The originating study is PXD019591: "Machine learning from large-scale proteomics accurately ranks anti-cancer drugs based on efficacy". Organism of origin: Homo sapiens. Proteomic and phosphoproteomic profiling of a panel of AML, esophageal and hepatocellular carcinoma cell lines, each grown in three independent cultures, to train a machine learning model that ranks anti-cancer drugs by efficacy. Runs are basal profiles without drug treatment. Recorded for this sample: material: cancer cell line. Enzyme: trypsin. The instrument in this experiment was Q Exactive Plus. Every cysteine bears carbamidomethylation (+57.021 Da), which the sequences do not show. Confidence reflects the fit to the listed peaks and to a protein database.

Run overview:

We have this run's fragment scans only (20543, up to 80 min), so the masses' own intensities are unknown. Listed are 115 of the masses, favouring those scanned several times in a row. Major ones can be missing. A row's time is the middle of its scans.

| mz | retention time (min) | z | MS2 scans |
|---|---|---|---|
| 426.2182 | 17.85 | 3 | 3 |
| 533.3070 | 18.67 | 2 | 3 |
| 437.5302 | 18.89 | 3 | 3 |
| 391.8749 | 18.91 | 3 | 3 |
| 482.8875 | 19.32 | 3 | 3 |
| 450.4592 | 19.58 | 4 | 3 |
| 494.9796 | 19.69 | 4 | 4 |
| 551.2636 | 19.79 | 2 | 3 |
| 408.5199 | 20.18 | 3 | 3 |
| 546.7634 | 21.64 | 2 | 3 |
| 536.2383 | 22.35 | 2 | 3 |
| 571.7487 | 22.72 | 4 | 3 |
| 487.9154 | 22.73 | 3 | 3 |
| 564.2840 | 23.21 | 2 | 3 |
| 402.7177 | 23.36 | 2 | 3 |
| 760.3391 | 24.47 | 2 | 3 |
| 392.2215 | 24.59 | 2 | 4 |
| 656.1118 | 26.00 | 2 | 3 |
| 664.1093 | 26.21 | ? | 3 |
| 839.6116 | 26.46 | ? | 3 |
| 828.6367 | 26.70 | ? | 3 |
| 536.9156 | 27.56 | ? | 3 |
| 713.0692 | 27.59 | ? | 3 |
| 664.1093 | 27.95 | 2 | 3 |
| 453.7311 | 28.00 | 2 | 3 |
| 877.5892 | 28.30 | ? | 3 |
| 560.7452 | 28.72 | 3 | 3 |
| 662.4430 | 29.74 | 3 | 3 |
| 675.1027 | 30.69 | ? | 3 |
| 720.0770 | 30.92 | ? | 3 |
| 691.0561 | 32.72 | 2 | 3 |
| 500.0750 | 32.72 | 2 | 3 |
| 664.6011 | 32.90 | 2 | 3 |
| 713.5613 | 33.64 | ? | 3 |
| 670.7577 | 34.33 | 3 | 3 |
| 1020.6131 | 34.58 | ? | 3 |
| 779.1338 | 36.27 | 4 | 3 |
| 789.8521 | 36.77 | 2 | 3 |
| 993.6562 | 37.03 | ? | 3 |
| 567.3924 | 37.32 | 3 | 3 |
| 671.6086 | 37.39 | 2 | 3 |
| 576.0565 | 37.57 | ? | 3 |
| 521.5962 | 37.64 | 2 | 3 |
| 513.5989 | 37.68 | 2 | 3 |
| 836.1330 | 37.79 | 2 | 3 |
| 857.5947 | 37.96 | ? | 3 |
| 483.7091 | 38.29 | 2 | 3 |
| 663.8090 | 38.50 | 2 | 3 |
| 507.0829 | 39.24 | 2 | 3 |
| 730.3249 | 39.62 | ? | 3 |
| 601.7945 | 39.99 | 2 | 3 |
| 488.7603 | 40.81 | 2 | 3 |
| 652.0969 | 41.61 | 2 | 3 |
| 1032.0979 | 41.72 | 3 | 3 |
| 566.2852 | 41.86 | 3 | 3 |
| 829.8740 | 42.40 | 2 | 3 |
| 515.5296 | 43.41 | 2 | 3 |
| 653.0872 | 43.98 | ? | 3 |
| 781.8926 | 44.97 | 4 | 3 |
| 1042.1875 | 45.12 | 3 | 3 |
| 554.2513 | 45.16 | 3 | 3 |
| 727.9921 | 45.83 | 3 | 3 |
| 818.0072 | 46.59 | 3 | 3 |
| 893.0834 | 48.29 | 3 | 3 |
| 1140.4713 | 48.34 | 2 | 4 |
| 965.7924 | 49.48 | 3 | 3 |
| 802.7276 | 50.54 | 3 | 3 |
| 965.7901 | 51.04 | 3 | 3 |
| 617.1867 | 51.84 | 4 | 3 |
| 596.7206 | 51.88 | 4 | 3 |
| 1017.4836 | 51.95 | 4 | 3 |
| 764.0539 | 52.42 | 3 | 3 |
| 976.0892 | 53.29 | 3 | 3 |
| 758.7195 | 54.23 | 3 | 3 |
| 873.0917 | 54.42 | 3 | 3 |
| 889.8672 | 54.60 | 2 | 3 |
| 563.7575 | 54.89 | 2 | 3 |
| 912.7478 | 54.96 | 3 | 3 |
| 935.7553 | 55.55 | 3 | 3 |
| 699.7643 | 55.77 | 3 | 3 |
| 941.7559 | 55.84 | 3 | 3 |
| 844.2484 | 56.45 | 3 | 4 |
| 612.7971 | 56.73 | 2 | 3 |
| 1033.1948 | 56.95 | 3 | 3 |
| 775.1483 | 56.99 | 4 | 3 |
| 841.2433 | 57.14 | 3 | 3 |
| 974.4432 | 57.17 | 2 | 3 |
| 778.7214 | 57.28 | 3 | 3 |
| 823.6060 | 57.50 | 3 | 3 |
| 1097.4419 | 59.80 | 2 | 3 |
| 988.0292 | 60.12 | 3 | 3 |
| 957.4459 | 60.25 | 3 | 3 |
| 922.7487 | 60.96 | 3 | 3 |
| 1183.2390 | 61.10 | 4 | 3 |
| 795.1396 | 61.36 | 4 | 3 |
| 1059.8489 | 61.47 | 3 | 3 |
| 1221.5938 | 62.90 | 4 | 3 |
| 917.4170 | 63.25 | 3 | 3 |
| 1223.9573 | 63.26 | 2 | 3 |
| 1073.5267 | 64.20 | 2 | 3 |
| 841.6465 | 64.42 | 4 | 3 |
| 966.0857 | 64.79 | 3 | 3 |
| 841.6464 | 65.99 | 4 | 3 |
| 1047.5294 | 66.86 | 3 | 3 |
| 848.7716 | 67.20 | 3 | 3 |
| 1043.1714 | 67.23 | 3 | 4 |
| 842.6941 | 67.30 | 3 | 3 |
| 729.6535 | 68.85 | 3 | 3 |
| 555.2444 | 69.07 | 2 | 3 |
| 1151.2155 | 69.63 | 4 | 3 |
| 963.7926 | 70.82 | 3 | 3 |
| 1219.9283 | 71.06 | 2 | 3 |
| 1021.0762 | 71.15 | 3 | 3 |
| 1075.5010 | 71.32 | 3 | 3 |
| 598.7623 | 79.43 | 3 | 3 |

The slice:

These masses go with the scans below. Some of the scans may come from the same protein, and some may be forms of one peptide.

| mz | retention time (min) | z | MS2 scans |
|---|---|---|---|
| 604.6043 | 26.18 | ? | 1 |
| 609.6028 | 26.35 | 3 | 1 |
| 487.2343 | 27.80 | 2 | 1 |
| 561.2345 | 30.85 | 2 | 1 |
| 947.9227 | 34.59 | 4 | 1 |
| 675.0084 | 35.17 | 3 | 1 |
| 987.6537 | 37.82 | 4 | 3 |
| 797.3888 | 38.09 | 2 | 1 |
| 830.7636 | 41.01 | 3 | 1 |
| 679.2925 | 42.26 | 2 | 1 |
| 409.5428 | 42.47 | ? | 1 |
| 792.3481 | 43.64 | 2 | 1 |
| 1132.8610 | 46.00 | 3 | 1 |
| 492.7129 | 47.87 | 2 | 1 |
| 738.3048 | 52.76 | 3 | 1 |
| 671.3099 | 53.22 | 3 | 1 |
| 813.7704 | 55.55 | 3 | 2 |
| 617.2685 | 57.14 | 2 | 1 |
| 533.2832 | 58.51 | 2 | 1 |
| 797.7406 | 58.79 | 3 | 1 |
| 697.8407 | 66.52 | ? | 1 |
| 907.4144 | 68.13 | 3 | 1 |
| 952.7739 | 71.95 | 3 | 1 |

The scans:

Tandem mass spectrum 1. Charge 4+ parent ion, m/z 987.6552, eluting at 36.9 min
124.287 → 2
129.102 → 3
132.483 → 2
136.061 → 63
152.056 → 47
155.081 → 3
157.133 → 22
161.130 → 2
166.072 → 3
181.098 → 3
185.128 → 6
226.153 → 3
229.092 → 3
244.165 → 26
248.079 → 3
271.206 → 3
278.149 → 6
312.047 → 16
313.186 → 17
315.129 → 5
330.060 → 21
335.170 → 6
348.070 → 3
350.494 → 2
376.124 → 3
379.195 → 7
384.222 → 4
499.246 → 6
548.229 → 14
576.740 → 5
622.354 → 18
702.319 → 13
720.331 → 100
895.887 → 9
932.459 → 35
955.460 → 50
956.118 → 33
Sequence: ALQADS(ph)PHSSSGMSEVHSPGEHSGQSQGPPT(ph)PPTT(ph)PK
Probability: 40%
Competing matches: ALQADS(ph)PHSSSGMSEVHSPGEHSGQSQGPPT(ph)PPT(ph)TPK (prob. 10%); ALQADSPHSSSGMSEVHS(ph)PGEHSGQSQGPPT(ph)PPT(ph)TPK (prob. 10%); something else (prob. 40%)
The doubt is over which residue is modified.
From: Transcription factor SOX-9 (SOX9, P48436), if the peptide is right
Annotated peaks (top candidate): y6+ at 720.331, y2+ at 244.165, a2+ at 157.133, y6-H3PO4+ at 622.354, b3+ at 313.186, y9++ at 548.229, y6-H2O+ at 702.319, b18-H3PO4++ at 895.887, b2+ at 185.128, b5+ at 499.246, y10++ at 576.740, int QAD at 315.129, b4+ at 384.222, int PPT(ph) at 376.124, y1-H2O+ at 129.102, y2-H2O+ at 226.153, int PG at 155.081

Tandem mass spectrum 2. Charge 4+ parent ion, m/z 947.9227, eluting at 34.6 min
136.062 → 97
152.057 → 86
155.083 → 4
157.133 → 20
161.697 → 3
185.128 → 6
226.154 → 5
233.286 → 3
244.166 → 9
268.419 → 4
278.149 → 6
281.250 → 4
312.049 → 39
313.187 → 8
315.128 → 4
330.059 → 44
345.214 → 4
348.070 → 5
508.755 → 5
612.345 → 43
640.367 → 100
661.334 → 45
Sequence: ALQADSPHSSSGMSEVHSPGEHSGQSQGPPT(ph)PPTTPK selected as M+1
Probability: 20%
Competing matches: ALQADSPHSSSGMSEVHS(ph)PGEHSGQSQGPPTPPTTPK selected as M+1 (prob. 10%); ALQADS(ph)PHSSSGMSEVHSPGEHSGQSQGPPTPPTTPK selected as M+1 (prob. 10%); ALQADSPHSSSGMSEVHSPGEHSGQS(ph)QGPPTPPTTPK selected as M+1 (prob. 5%); something else (prob. 55%)
The doubt is over which residue is modified.
From: Transcription factor SOX-9 (SOX9, P48436), if the peptide is right
Annotated peaks (top candidate): y6+ at 640.367, a2+ at 157.133, y2+ at 244.166, b3+ at 313.187, b2+ at 185.128, y2-H2O+ at 226.154, y3+ at 345.214, int QAD at 315.128

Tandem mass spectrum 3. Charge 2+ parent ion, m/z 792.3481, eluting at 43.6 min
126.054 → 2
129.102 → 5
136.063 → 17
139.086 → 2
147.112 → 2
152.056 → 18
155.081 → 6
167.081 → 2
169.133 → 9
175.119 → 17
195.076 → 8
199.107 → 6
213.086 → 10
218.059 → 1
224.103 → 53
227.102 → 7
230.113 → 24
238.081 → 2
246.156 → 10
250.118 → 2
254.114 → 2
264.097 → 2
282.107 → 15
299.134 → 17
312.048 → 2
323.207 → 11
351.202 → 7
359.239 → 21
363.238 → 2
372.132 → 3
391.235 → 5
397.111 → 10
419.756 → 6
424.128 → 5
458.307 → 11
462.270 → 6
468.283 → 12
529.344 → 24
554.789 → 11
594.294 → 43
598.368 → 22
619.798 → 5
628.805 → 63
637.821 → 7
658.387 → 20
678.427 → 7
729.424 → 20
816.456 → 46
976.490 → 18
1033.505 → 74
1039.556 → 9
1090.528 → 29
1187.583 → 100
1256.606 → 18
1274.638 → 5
Sequence: TQS(ph)PGGCSAEAVLAR
Probability: 99%
Competing matches: n/a
From: Protein HEXIM2 (HEXIM2, Q96MH2)
Annotated peaks: y12+ at 1187.583, y10+ at 1033.505, y13-H3PO4++ at 628.805, y8+ at 816.456, y12++ at 594.294, y11+ at 1090.528, y5+ at 529.344, b2+ at 230.113, y3+ at 359.239, y7+ at 729.424, y6+ at 658.387, y13-H3PO4+ at 1256.606, y9+ at 976.490, y1+ at 175.119, b3-H3PO4+ at 299.134, y4+ at 458.307, b2-NH3+ at 213.086, y2+ at 246.156, b3+ at 397.111, int PG at 155.081, int PGGC at 372.132, int GC at 218.059

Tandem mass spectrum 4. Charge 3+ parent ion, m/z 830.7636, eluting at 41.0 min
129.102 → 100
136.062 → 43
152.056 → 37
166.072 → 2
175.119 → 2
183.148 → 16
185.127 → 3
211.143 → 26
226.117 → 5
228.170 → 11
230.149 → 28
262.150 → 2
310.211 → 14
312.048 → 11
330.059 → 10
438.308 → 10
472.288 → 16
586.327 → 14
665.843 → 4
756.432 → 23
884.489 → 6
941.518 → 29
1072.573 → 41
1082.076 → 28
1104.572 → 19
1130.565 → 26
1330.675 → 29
Sequence: TKPIVKPQTS(ph)PEYGQGINPISR
Probability: 85%
Competing matches: TKPIVKPQT(ph)SPEYGQGINPISR (prob. 5%)
The doubt is over which residue is modified.
From: Double-stranded RNA-binding protein Staufen homolog 1 (STAU1, O95793)
Annotated peaks (top candidate): y9+ at 941.518, y12+ at 1330.675, b2+ at 230.149, y20-H3PO4++ at 1082.076, y7+ at 756.432, y10+ at 1104.572, y4+ at 472.288, int PIV at 310.211, y5+ at 586.327, int KPIV at 438.308, y8+ at 884.489, y12++ at 665.843, y1+ at 175.119, y2+ at 262.150

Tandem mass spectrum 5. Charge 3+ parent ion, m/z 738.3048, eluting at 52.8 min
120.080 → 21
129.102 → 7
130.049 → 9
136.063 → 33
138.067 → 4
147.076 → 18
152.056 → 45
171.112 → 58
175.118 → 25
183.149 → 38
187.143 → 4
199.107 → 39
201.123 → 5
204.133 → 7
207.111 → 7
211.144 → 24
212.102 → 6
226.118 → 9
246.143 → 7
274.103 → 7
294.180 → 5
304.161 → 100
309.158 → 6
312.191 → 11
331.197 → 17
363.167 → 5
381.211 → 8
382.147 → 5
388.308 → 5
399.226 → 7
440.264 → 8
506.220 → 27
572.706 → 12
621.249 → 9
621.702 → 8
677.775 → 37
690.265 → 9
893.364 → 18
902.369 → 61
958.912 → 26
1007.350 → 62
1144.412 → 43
Sequence: TPLSFTNPLHSDDS(ph)DSDER
Probability: 85%
Competing matches: TPLSFTNPLHS(ph)DDSDSDER (prob. 10%)
The doubt is over which residue is modified.
From: Tyrosine-protein phosphatase non-receptor type 12 (PTPN12, Q05209)
Annotated peaks (top candidate): y2+ at 304.161, y9-H3PO4+ at 1007.350, y16-H3PO4++ at 902.369, a2+ at 171.112, y10-H3PO4+ at 1144.412, b2+ at 199.107, int PL-CO at 183.149, y12-H3PO4++ at 677.775, y4+ at 506.220, y17-H3PO4++ at 958.912, y1+ at 175.118, int PL at 211.144, immonium F at 120.080, y10-H3PO4++ at 572.706, b3+ at 312.191, y6-H3PO4+ at 690.265, y5+ at 621.249, y10++ at 621.702, b4-H2O+ at 381.211, b4+ at 399.226, int NP at 212.102, b3-H2O+ at 294.180, int LS at 201.123, int FTN at 363.167

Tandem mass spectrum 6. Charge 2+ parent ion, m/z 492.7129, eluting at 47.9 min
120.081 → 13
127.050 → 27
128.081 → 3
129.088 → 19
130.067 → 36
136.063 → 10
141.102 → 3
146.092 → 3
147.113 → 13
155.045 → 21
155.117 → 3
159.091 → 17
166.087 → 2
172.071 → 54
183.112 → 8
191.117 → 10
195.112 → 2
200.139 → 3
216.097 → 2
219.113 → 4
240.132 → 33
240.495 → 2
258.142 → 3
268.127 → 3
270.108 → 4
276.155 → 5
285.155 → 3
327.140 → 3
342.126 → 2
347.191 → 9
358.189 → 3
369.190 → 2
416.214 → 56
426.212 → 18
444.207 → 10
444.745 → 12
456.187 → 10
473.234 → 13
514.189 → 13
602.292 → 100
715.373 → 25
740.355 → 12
Sequence: GNIWS(ph)AEK
Probability: 99%
Competing matches: n/a
From: Anillin (ANLN, Q9NQW6)
Annotated peaks: y5-H3PO4+ at 602.292, y4-H3PO4+ at 416.214, b2+ at 172.071, y6-H3PO4+ at 715.373, b2-NH3+ at 155.045, immonium W at 159.091, y1+ at 147.113, y4+ at 514.189, y3+ at 347.191, y2+ at 276.155, y2-H2O+ at 258.142, b3-NH3+ at 268.127, b3+ at 285.155, y6-H3PO4++ at 358.189, y5-NH3++ at 342.126

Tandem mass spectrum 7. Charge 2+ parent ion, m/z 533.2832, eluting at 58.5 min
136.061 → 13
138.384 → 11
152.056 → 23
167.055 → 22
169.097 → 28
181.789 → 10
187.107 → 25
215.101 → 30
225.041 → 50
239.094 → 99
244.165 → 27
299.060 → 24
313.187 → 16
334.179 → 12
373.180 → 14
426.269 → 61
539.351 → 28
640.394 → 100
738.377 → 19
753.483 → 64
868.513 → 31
Sequence: VDLTLLS(ph)PK
Probability: 99%
Competing matches: n/a
From: Isoform 4 of Microtubule-associated protein 4 (MAP4, P27816-4)
Annotated peaks: y6-H3PO4+ at 640.394, y7-H3PO4+ at 753.483, y4-H3PO4+ at 426.269, y8-H3PO4+ at 868.513, b2+ at 215.101, y5-H3PO4+ at 539.351, y2+ at 244.165, a2+ at 187.107, y6+ at 738.377, y3-H3PO4+ at 313.187

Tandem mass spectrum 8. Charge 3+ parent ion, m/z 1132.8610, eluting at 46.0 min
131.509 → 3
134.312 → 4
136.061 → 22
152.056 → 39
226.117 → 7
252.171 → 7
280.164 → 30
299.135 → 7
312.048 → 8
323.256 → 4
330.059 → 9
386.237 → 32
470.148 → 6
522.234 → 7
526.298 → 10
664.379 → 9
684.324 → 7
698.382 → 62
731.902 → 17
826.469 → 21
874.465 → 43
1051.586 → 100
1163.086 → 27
Sequence: no reliable match

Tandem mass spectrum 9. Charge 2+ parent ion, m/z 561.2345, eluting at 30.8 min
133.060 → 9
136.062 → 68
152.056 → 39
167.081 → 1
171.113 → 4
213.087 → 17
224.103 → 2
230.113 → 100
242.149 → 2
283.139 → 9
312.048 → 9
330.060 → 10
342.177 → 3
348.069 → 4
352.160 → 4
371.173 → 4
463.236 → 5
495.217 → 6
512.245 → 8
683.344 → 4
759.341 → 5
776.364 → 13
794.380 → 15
Sequence: LGASNS(ph)PGQPN
Probability: 75%
Competing matches: LGAS(ph)NSPGQPN (prob. 20%)
The doubt is over which residue is modified.
From: RNA-binding protein 25 (RBM25, P49756)
Annotated peaks (top candidate): y2+ at 230.113, y2-NH3+ at 213.087, b9-H3PO4+ at 794.380, y1+ at 133.060, int PGQ at 283.139, y5+ at 512.245, y5-NH3+ at 495.217, b2+ at 171.113, b3+ at 242.149

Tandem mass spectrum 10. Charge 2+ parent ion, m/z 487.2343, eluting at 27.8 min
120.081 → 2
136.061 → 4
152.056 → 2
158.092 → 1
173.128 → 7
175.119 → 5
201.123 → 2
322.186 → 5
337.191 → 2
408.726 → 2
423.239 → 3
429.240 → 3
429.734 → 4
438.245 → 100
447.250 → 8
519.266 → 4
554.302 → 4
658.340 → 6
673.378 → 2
Sequence: SLRQS(ph)FR
Probability: 95%
Competing matches: n/a
From: LLGL scribble cell polarity complex component 2 (LLGL2, Q6P1M3) (or a close relative)
Annotated peaks: p-H3PO4++ at 438.245, a2+ at 173.128, y1+ at 175.119, y2+ at 322.186, b5-H3PO4+ at 554.302, y4-H3PO4+ at 519.266, b2+ at 201.123, immonium F at 120.081, y1-NH3+ at 158.092

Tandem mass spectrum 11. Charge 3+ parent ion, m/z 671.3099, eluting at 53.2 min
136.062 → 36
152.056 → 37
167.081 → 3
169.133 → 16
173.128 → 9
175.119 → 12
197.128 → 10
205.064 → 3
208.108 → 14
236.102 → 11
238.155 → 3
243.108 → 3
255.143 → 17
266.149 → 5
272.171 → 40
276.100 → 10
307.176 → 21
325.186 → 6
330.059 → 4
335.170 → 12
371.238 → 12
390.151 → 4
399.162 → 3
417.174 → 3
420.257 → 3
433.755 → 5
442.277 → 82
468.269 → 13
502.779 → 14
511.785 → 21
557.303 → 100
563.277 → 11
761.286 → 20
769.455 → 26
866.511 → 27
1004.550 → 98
Sequence: AGM(ox)SSNQSISS(ph)PVLDAVPR
Probability: 95%
Competing matches: n/a
From: Serine/arginine repetitive matrix protein 2 (SRRM2, Q9UQ35)
Annotated peaks: y5+ at 557.303, y4+ at 442.277, y2+ at 272.171, y8+ at 866.511, y7+ at 769.455, y10-H3PO4++ at 511.785, b8-H2O+ at 761.286, y2-NH3+ at 255.143, int PV-CO at 169.133, y9-H3PO4++ at 468.269, y3+ at 371.238, y1+ at 175.119, b3+ at 276.100, int PV at 197.128, y8++ at 433.755, int SSNQ at 417.174, int GM(ox) at 205.064, int NQ at 243.108

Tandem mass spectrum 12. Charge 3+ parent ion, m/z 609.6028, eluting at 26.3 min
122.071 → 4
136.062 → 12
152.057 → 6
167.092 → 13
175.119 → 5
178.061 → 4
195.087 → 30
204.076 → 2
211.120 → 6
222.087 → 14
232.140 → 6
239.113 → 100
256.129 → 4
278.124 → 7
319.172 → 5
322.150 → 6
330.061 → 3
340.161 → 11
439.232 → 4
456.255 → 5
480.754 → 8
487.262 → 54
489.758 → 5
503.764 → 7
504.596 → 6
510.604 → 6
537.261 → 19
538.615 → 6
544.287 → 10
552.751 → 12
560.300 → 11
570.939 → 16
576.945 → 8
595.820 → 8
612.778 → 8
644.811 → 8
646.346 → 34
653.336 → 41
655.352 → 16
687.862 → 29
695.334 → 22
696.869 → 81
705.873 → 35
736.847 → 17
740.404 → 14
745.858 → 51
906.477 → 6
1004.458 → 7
Sequence: THTTALAGRS(ph)PS(ph)PASGR
Probability: 99%
Competing matches: n/a
From: Serine/arginine repetitive matrix protein 2 (SRRM2, Q9UQ35)
Annotated peaks: b2+ at 239.113, y5+ at 487.262, y15-H3PO4++ at 745.858, y7-H3PO4+ at 653.336, y14-H3PO4++ at 695.334, y11-H3PO4++ at 552.751, b3+ at 340.161, y13-H3PO4++ at 644.811, p-H3PO4+++ at 576.945, y2+ at 232.140, a2+ at 211.120, b3-H2O+ at 322.150, y3+ at 319.172, b10-H3PO4++ at 489.758, y1+ at 175.119, int PAS at 256.129

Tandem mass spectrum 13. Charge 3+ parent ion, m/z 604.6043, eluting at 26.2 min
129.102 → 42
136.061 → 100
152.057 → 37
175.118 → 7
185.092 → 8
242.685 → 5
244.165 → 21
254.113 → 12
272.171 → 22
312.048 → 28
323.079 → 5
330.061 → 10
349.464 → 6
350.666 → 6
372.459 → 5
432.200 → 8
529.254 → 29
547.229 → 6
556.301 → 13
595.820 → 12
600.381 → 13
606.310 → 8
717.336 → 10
Sequence: KTTEEQVQAST(ph)PCPR
Probability: 45%
Competing matches: KTTEEQVQAS(ph)TPCPR (prob. 35%); something else (prob. 20%)
The doubt is over which residue is modified.
From: Ribosome biogenesis protein BOP1 (BOP1, Q14137)
Annotated peaks (top candidate): y4+ at 529.254, y2+ at 272.171, b6+ at 717.336, y3+ at 432.200, y1+ at 175.118

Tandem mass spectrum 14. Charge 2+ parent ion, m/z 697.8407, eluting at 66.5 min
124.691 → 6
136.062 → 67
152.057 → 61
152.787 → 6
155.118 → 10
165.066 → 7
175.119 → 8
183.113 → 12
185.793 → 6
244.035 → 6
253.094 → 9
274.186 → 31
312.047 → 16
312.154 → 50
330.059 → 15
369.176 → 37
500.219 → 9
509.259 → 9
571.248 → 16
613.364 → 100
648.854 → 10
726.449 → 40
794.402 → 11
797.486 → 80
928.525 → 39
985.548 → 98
Sequence: S(ph)LEGMALPLEVR
Probability: 99%
Competing matches: n/a
From: Disco-interacting protein 2 homolog C (DIP2C, Q9Y2E4)
Annotated peaks: y5+ at 613.364, y9+ at 985.548, y7+ at 797.486, b3-H3PO4+ at 312.154, y6+ at 726.449, y8+ at 928.525, b4-H3PO4+ at 369.176, y2+ at 274.186, b6-H3PO4+ at 571.248, b2-H3PO4+ at 183.113, p-H3PO4++ at 648.854, b5-H3PO4+ at 500.219, a2+ at 253.094, y1+ at 175.119

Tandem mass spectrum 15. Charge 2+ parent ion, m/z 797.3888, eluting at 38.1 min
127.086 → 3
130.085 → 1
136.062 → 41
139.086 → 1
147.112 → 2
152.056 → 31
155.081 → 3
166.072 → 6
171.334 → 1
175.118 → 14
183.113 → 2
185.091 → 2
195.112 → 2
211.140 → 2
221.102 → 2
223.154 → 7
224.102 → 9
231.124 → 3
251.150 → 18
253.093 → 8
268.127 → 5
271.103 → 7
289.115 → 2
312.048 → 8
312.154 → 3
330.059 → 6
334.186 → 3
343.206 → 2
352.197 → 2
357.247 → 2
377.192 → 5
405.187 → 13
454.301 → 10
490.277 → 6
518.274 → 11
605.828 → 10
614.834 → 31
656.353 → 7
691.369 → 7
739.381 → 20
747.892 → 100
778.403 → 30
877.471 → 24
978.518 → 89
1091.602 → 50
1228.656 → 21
Sequence: SPT(ph)HLTVSSTNTLR
Probability: 70%
Competing matches: S(ph)PTHLTVSSTNTLR (prob. 30%)
The doubt is over which residue is modified.
From: Probable JmjC domain-containing histone demethylation protein 2C (JMJD1C, Q15652)
Annotated peaks (top candidate): y9+ at 978.518, y10+ at 1091.602, y11++ at 614.834, y7+ at 778.403, y8+ at 877.471, y11+ at 1228.656, int HL at 251.150, y1+ at 175.118, b4-H3PO4+ at 405.187, b5-H3PO4+ at 518.274, y11-H2O++ at 605.828, int HL-CO at 223.154, y12-H3PO4++ at 656.353, y6+ at 691.369, b3-H3PO4+ at 268.127, int HLT-H2O at 334.186, b2+ at 185.091, int HLT at 352.197

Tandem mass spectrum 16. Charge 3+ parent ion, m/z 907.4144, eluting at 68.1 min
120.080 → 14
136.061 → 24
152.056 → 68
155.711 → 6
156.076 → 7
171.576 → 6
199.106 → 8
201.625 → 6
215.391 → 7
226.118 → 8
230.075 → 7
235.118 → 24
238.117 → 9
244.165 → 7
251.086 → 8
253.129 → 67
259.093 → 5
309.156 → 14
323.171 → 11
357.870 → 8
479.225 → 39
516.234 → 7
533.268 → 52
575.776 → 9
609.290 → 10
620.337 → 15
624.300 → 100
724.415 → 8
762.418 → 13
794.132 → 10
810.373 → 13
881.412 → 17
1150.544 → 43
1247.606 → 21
Sequence: T(ph)PAALAALS(ph)LTGSGTPPTAANYPSSSR selected as M+1
Probability: 15%
Competing matches: T(ph)PAALAALSLTGS(ph)GTPPTAANYPSSSR selected as M+1 (prob. 10%); T(ph)PAALAALSLTGSGT(ph)PPTAANYPSSSR selected as M+1 (prob. 10%); T(ph)PAALAALSLT(ph)GSGTPPTAANYPSSSR selected as M+1 (prob. 5%); something else (prob. 60%)
The doubt is over which residue is modified.
From: Serine/arginine repetitive matrix protein 2 (SRRM2, Q9UQ35), if the peptide is right
Annotated peaks (top candidate): y12++ at 624.300, y5+ at 533.268, y11+ at 1150.544, y12+ at 1247.606, y8+ at 881.412, y7+ at 810.373, b4-H3PO4+ at 323.171, y11++ at 575.776, int TP at 199.106, y5-NH3+ at 516.234

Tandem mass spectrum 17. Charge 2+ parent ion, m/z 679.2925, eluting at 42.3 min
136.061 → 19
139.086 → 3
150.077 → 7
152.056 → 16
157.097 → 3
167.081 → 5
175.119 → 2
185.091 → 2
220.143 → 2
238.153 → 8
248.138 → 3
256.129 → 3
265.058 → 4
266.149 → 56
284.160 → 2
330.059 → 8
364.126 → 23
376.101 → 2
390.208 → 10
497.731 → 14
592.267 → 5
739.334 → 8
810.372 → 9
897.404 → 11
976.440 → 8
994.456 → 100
Sequence: S(ph)PVPSAFSDQSR
Probability: 99%
Competing matches: n/a
From: Serine/arginine repetitive matrix protein 2 (SRRM2, Q9UQ35)
Annotated peaks: y9+ at 994.456, b3-H3PO4+ at 266.149, b3+ at 364.126, y9++ at 497.731, y8+ at 897.404, y3+ at 390.208, y7+ at 810.372, y9-H2O+ at 976.440, y6+ at 739.334, y5+ at 592.267, b2-H3PO4+ at 167.081, b2+ at 265.058, int PSA at 256.129, int PS-CO at 157.097, int VPS at 284.160, int PS at 185.091, y1+ at 175.119

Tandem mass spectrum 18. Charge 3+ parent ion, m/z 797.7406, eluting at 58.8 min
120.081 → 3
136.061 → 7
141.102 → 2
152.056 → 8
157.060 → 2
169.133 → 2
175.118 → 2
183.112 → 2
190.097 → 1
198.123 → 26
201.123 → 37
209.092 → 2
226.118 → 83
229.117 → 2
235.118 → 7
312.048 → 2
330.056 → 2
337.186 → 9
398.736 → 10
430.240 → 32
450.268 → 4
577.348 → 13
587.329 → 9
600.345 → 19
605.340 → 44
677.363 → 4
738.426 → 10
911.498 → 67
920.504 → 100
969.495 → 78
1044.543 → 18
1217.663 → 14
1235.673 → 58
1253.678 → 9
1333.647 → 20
Sequence: DIPQPGLSLHPSSS(ph)VPVGLPTGR
Probability: 40%
Competing matches: DIPQPGLSLHPSS(ph)SVPVGLPTGR (prob. 35%); DIPQPGLSLHPS(ph)SSVPVGLPTGR (prob. 15%)
The doubt is over which residue is modified.
From: Rho guanine nucleotide exchange factor 28 (ARHGEF28, Q8N1W1)
Annotated peaks (top candidate): y19-H3PO4++ at 920.504, int PQ at 226.118, y19++ at 969.495, y13-H3PO4+ at 1235.673, int PGLSLH at 605.340, a2+ at 201.123, y4+ at 430.240, int PQ-CO at 198.123, y13+ at 1333.647, y6+ at 600.345, y8++ at 398.736, int HP at 235.118, b2+ at 229.117, y1+ at 175.118

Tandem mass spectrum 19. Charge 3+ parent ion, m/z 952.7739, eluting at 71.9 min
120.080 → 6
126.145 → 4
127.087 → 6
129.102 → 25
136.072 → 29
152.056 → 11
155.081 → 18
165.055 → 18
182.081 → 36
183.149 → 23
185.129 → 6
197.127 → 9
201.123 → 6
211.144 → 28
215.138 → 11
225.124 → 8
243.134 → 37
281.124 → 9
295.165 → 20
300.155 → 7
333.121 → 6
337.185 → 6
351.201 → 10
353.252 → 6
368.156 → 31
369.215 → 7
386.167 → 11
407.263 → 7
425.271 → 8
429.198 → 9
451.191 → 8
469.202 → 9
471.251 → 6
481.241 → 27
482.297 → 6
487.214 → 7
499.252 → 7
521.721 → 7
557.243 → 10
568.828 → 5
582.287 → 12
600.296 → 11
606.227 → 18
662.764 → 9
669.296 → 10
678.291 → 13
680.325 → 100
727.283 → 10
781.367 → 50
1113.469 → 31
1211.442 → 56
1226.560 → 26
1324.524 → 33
Sequence: KLDDQS(ph)EDEALELEGPLITPGSGSIY
Probability: 90%
Competing matches: n/a
From: Fermitin family homolog 2 (FERMT2, Q96AC1)
Annotated peaks: y7+ at 680.325, b10+ at 1211.442, y8+ at 781.367, int LE at 243.134, y1+ at 182.081, b11+ at 1324.524, b10-H3PO4+ at 1113.469, int PL at 211.144, b11-H3PO4+ at 1226.560, int PL-CO at 183.149, y2+ at 295.165, int GP at 155.081, b10++ at 606.227, b12-H3PO4++ at 678.291, b5-H2O+ at 582.287, int PGSGS at 386.167, int IT at 215.138, b5+ at 600.296, b10-H3PO4++ at 557.243, b12++ at 727.283, int IT-H2O at 197.127, b11++ at 662.764, int DEAL at 429.198, int LE-H2O at 225.124, int PLIT at 425.271, b9-H3PO4++ at 521.721, int LEG at 300.155, int PGSGSI at 499.252, int ITPG at 369.215, int AL at 185.129, int GP-CO at 127.087, int SI at 201.123

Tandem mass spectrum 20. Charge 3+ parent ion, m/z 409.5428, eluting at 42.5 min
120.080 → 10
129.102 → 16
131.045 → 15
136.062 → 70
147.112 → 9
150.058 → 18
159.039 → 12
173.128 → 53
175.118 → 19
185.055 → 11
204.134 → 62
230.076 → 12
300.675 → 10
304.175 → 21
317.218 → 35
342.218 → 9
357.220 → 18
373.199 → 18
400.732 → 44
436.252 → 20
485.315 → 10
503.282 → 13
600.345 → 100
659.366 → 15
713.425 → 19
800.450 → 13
Sequence: DVTKRLAT(ph)DK
Probability: 80%
Competing matches: something else (prob. 20%)
From: ATPase family AAA domain-containing protein 2B (ATAD2B, Q9ULI0), if the peptide is right
Annotated peaks: b5+ at 600.345, b6+ at 713.425, b6++ at 357.220, y1-H2O+ at 129.102, int VTKR at 485.315, b5++ at 300.675, y1+ at 147.112

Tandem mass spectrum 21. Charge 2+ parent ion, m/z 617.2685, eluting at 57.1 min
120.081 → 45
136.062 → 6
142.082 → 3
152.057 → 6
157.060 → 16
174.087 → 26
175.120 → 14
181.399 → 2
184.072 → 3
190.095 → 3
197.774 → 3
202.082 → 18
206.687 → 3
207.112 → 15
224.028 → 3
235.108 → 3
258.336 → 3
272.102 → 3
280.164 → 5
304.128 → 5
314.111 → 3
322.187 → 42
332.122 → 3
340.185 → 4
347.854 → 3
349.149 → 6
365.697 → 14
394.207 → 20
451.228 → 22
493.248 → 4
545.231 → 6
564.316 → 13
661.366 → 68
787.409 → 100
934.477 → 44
Sequence: NSFGS(ph)PLEFR
Probability: 99%
Competing matches: n/a
From: Serine/arginine repetitive matrix protein 2 (SRRM2, Q9UQ35)
Annotated peaks: y7-H3PO4+ at 787.409, y5+ at 661.366, immonium F at 120.081, y8-H3PO4+ at 934.477, y2+ at 322.187, a2+ at 174.087, y3+ at 451.228, y7-H3PO4++ at 394.207, b2+ at 202.082, int SF-CO at 207.112, y6-H3PO4++ at 365.697, y1+ at 175.120, y4+ at 564.316, b3+ at 349.149, int PLE at 340.185, b3-NH3+ at 332.122, b2-H2O+ at 184.072, int SF at 235.108

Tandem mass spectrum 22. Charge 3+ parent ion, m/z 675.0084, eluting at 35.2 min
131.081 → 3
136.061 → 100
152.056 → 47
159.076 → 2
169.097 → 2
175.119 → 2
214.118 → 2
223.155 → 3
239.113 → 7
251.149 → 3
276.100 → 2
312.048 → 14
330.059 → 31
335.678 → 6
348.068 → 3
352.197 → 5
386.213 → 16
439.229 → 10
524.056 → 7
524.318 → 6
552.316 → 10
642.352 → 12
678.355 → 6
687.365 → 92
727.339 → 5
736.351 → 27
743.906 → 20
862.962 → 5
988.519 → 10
Sequence: VTTHIPQTPVRPET(ph)PNR
Probability: 60%
Competing matches: VTTHIPQT(ph)PVRPETPNR (prob. 30%)
The doubt is over which residue is modified.
From: Transcription initiation factor TFIID subunit 3 (TAF3, Q5VWG9)
Annotated peaks (top candidate): y12-H3PO4++ at 687.365, y12++ at 736.351, y13-H3PO4++ at 743.906, y3+ at 386.213, p-H3PO4+++ at 642.352, b5+ at 552.316, b4+ at 439.229, int TH at 239.113, a5+ at 524.318, int THI at 352.197, y15-H3PO4++ at 862.962, int HI at 251.149, int HI-CO at 223.155, y1+ at 175.119

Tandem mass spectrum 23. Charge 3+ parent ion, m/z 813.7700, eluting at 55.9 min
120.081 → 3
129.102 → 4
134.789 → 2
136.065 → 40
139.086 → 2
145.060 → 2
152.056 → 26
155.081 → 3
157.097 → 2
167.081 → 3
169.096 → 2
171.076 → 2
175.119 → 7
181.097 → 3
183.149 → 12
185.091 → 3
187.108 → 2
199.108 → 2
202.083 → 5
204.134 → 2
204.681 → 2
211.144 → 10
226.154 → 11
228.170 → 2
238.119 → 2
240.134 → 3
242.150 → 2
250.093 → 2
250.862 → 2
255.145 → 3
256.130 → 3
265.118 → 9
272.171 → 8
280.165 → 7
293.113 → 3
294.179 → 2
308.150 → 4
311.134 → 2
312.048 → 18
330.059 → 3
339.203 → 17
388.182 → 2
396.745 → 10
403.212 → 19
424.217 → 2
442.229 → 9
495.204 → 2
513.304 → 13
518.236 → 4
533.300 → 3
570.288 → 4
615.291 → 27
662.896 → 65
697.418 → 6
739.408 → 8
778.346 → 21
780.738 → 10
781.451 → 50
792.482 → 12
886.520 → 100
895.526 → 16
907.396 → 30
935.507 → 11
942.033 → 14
Sequence: SGSPLQPIPAS(ph)PPPQIPPGLRPR
Probability: 90%
Competing matches: n/a
From: DNA-directed RNA polymerase I subunit RPA34 (POLR1G, O15446)
Annotated peaks: y17-H3PO4++ at 886.520, y12++ at 662.896, y15-H3PO4++ at 781.451, int PLQ at 339.203, int PL-CO at 183.149, y7+ at 792.482, y17++ at 935.507, int PL at 211.144, y7++ at 396.745, b5+ at 442.229, y2+ at 272.171, y1+ at 175.119, b6+ at 570.288, int SP-H2O at 167.081, int SP at 185.091, int PG at 155.081, y2-NH3+ at 255.145, b2+ at 145.060, int SP-CO at 157.097, b5-H2O+ at 424.217, b4-H2O+ at 311.134, int LQ at 242.150, int PA at 169.096

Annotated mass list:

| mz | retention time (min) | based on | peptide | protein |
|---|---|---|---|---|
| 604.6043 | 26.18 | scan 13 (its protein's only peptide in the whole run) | KTTEEQVQAST(ph)PCPR (site uncertain) | BOP1 (rests on one peptide) |
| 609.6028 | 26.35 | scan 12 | THTTALAGRS(ph)PS(ph)PASGR | SRRM2 |
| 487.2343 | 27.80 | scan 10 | SLRQS(ph)FR | LLGL2 (or a close relative) |
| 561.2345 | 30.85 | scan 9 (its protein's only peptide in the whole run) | LGASNS(ph)PGQPN (site uncertain) | RBM25 (rests on one peptide) |
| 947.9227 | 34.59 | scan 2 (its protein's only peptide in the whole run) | ALQADSPHSSSGMSEVHSPGEHSGQSQGPPT(ph)PPTTPK selected as M+1 (only a guess) | SOX9, if the peptide is right (rests on one peptide) |
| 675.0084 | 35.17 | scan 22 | VTTHIPQTPVRPET(ph)PNR (site uncertain) | TAF3 |
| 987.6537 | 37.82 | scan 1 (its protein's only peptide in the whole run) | ALQADS(ph)PHSSSGMSEVHSPGEHSGQSQGPPT(ph)PPTT(ph)PK (only a guess) | SOX9, if the peptide is right (rests on one peptide) |
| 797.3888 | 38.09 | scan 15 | SPT(ph)HLTVSSTNTLR (site uncertain) | JMJD1C |
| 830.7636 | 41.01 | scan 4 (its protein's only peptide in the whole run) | TKPIVKPQTS(ph)PEYGQGINPISR (site uncertain) | STAU1 (rests on one peptide) |
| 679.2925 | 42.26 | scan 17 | S(ph)PVPSAFSDQSR | SRRM2 |
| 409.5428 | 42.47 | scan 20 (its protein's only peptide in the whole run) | DVTKRLAT(ph)DK (uncertain) | ATAD2B, if the peptide is right (rests on one peptide) |
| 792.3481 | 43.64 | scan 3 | TQS(ph)PGGCSAEAVLAR | HEXIM2 |
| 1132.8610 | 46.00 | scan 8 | unknown | - |
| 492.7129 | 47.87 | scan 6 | GNIWS(ph)AEK | ANLN |
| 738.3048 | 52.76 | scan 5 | TPLSFTNPLHSDDS(ph)DSDER (site uncertain) | PTPN12 |
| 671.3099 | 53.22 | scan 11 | AGM(ox)SSNQSISS(ph)PVLDAVPR | SRRM2 |
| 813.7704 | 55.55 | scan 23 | SGSPLQPIPAS(ph)PPPQIPPGLRPR | POLR1G |
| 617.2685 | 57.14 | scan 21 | NSFGS(ph)PLEFR | SRRM2 |
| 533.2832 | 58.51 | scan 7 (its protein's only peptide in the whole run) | VDLTLLS(ph)PK | MAP4 (rests on one peptide) |
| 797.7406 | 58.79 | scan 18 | DIPQPGLSLHPSSS(ph)VPVGLPTGR (site uncertain) | ARHGEF28 |
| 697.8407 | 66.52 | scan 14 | S(ph)LEGMALPLEVR | DIP2C |
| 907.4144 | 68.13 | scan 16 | T(ph)PAALAALS(ph)LTGSGTPPTAANYPSSSR selected as M+1 (only a guess) | SRRM2, if the peptide is right |
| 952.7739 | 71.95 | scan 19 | KLDDQS(ph)EDEALELEGPLITPGSGSIY | FERMT2 |

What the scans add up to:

- Scans 11, 12, 17 and 21: 4 peptides of Serine/arginine repetitive matrix protein 2 (SRRM2, Q9UQ35). These scans cover residues 286-302, 1325-1334, 1394-1412 and 2449-2460 of its 2752 residues. Scan 16 may belong here too.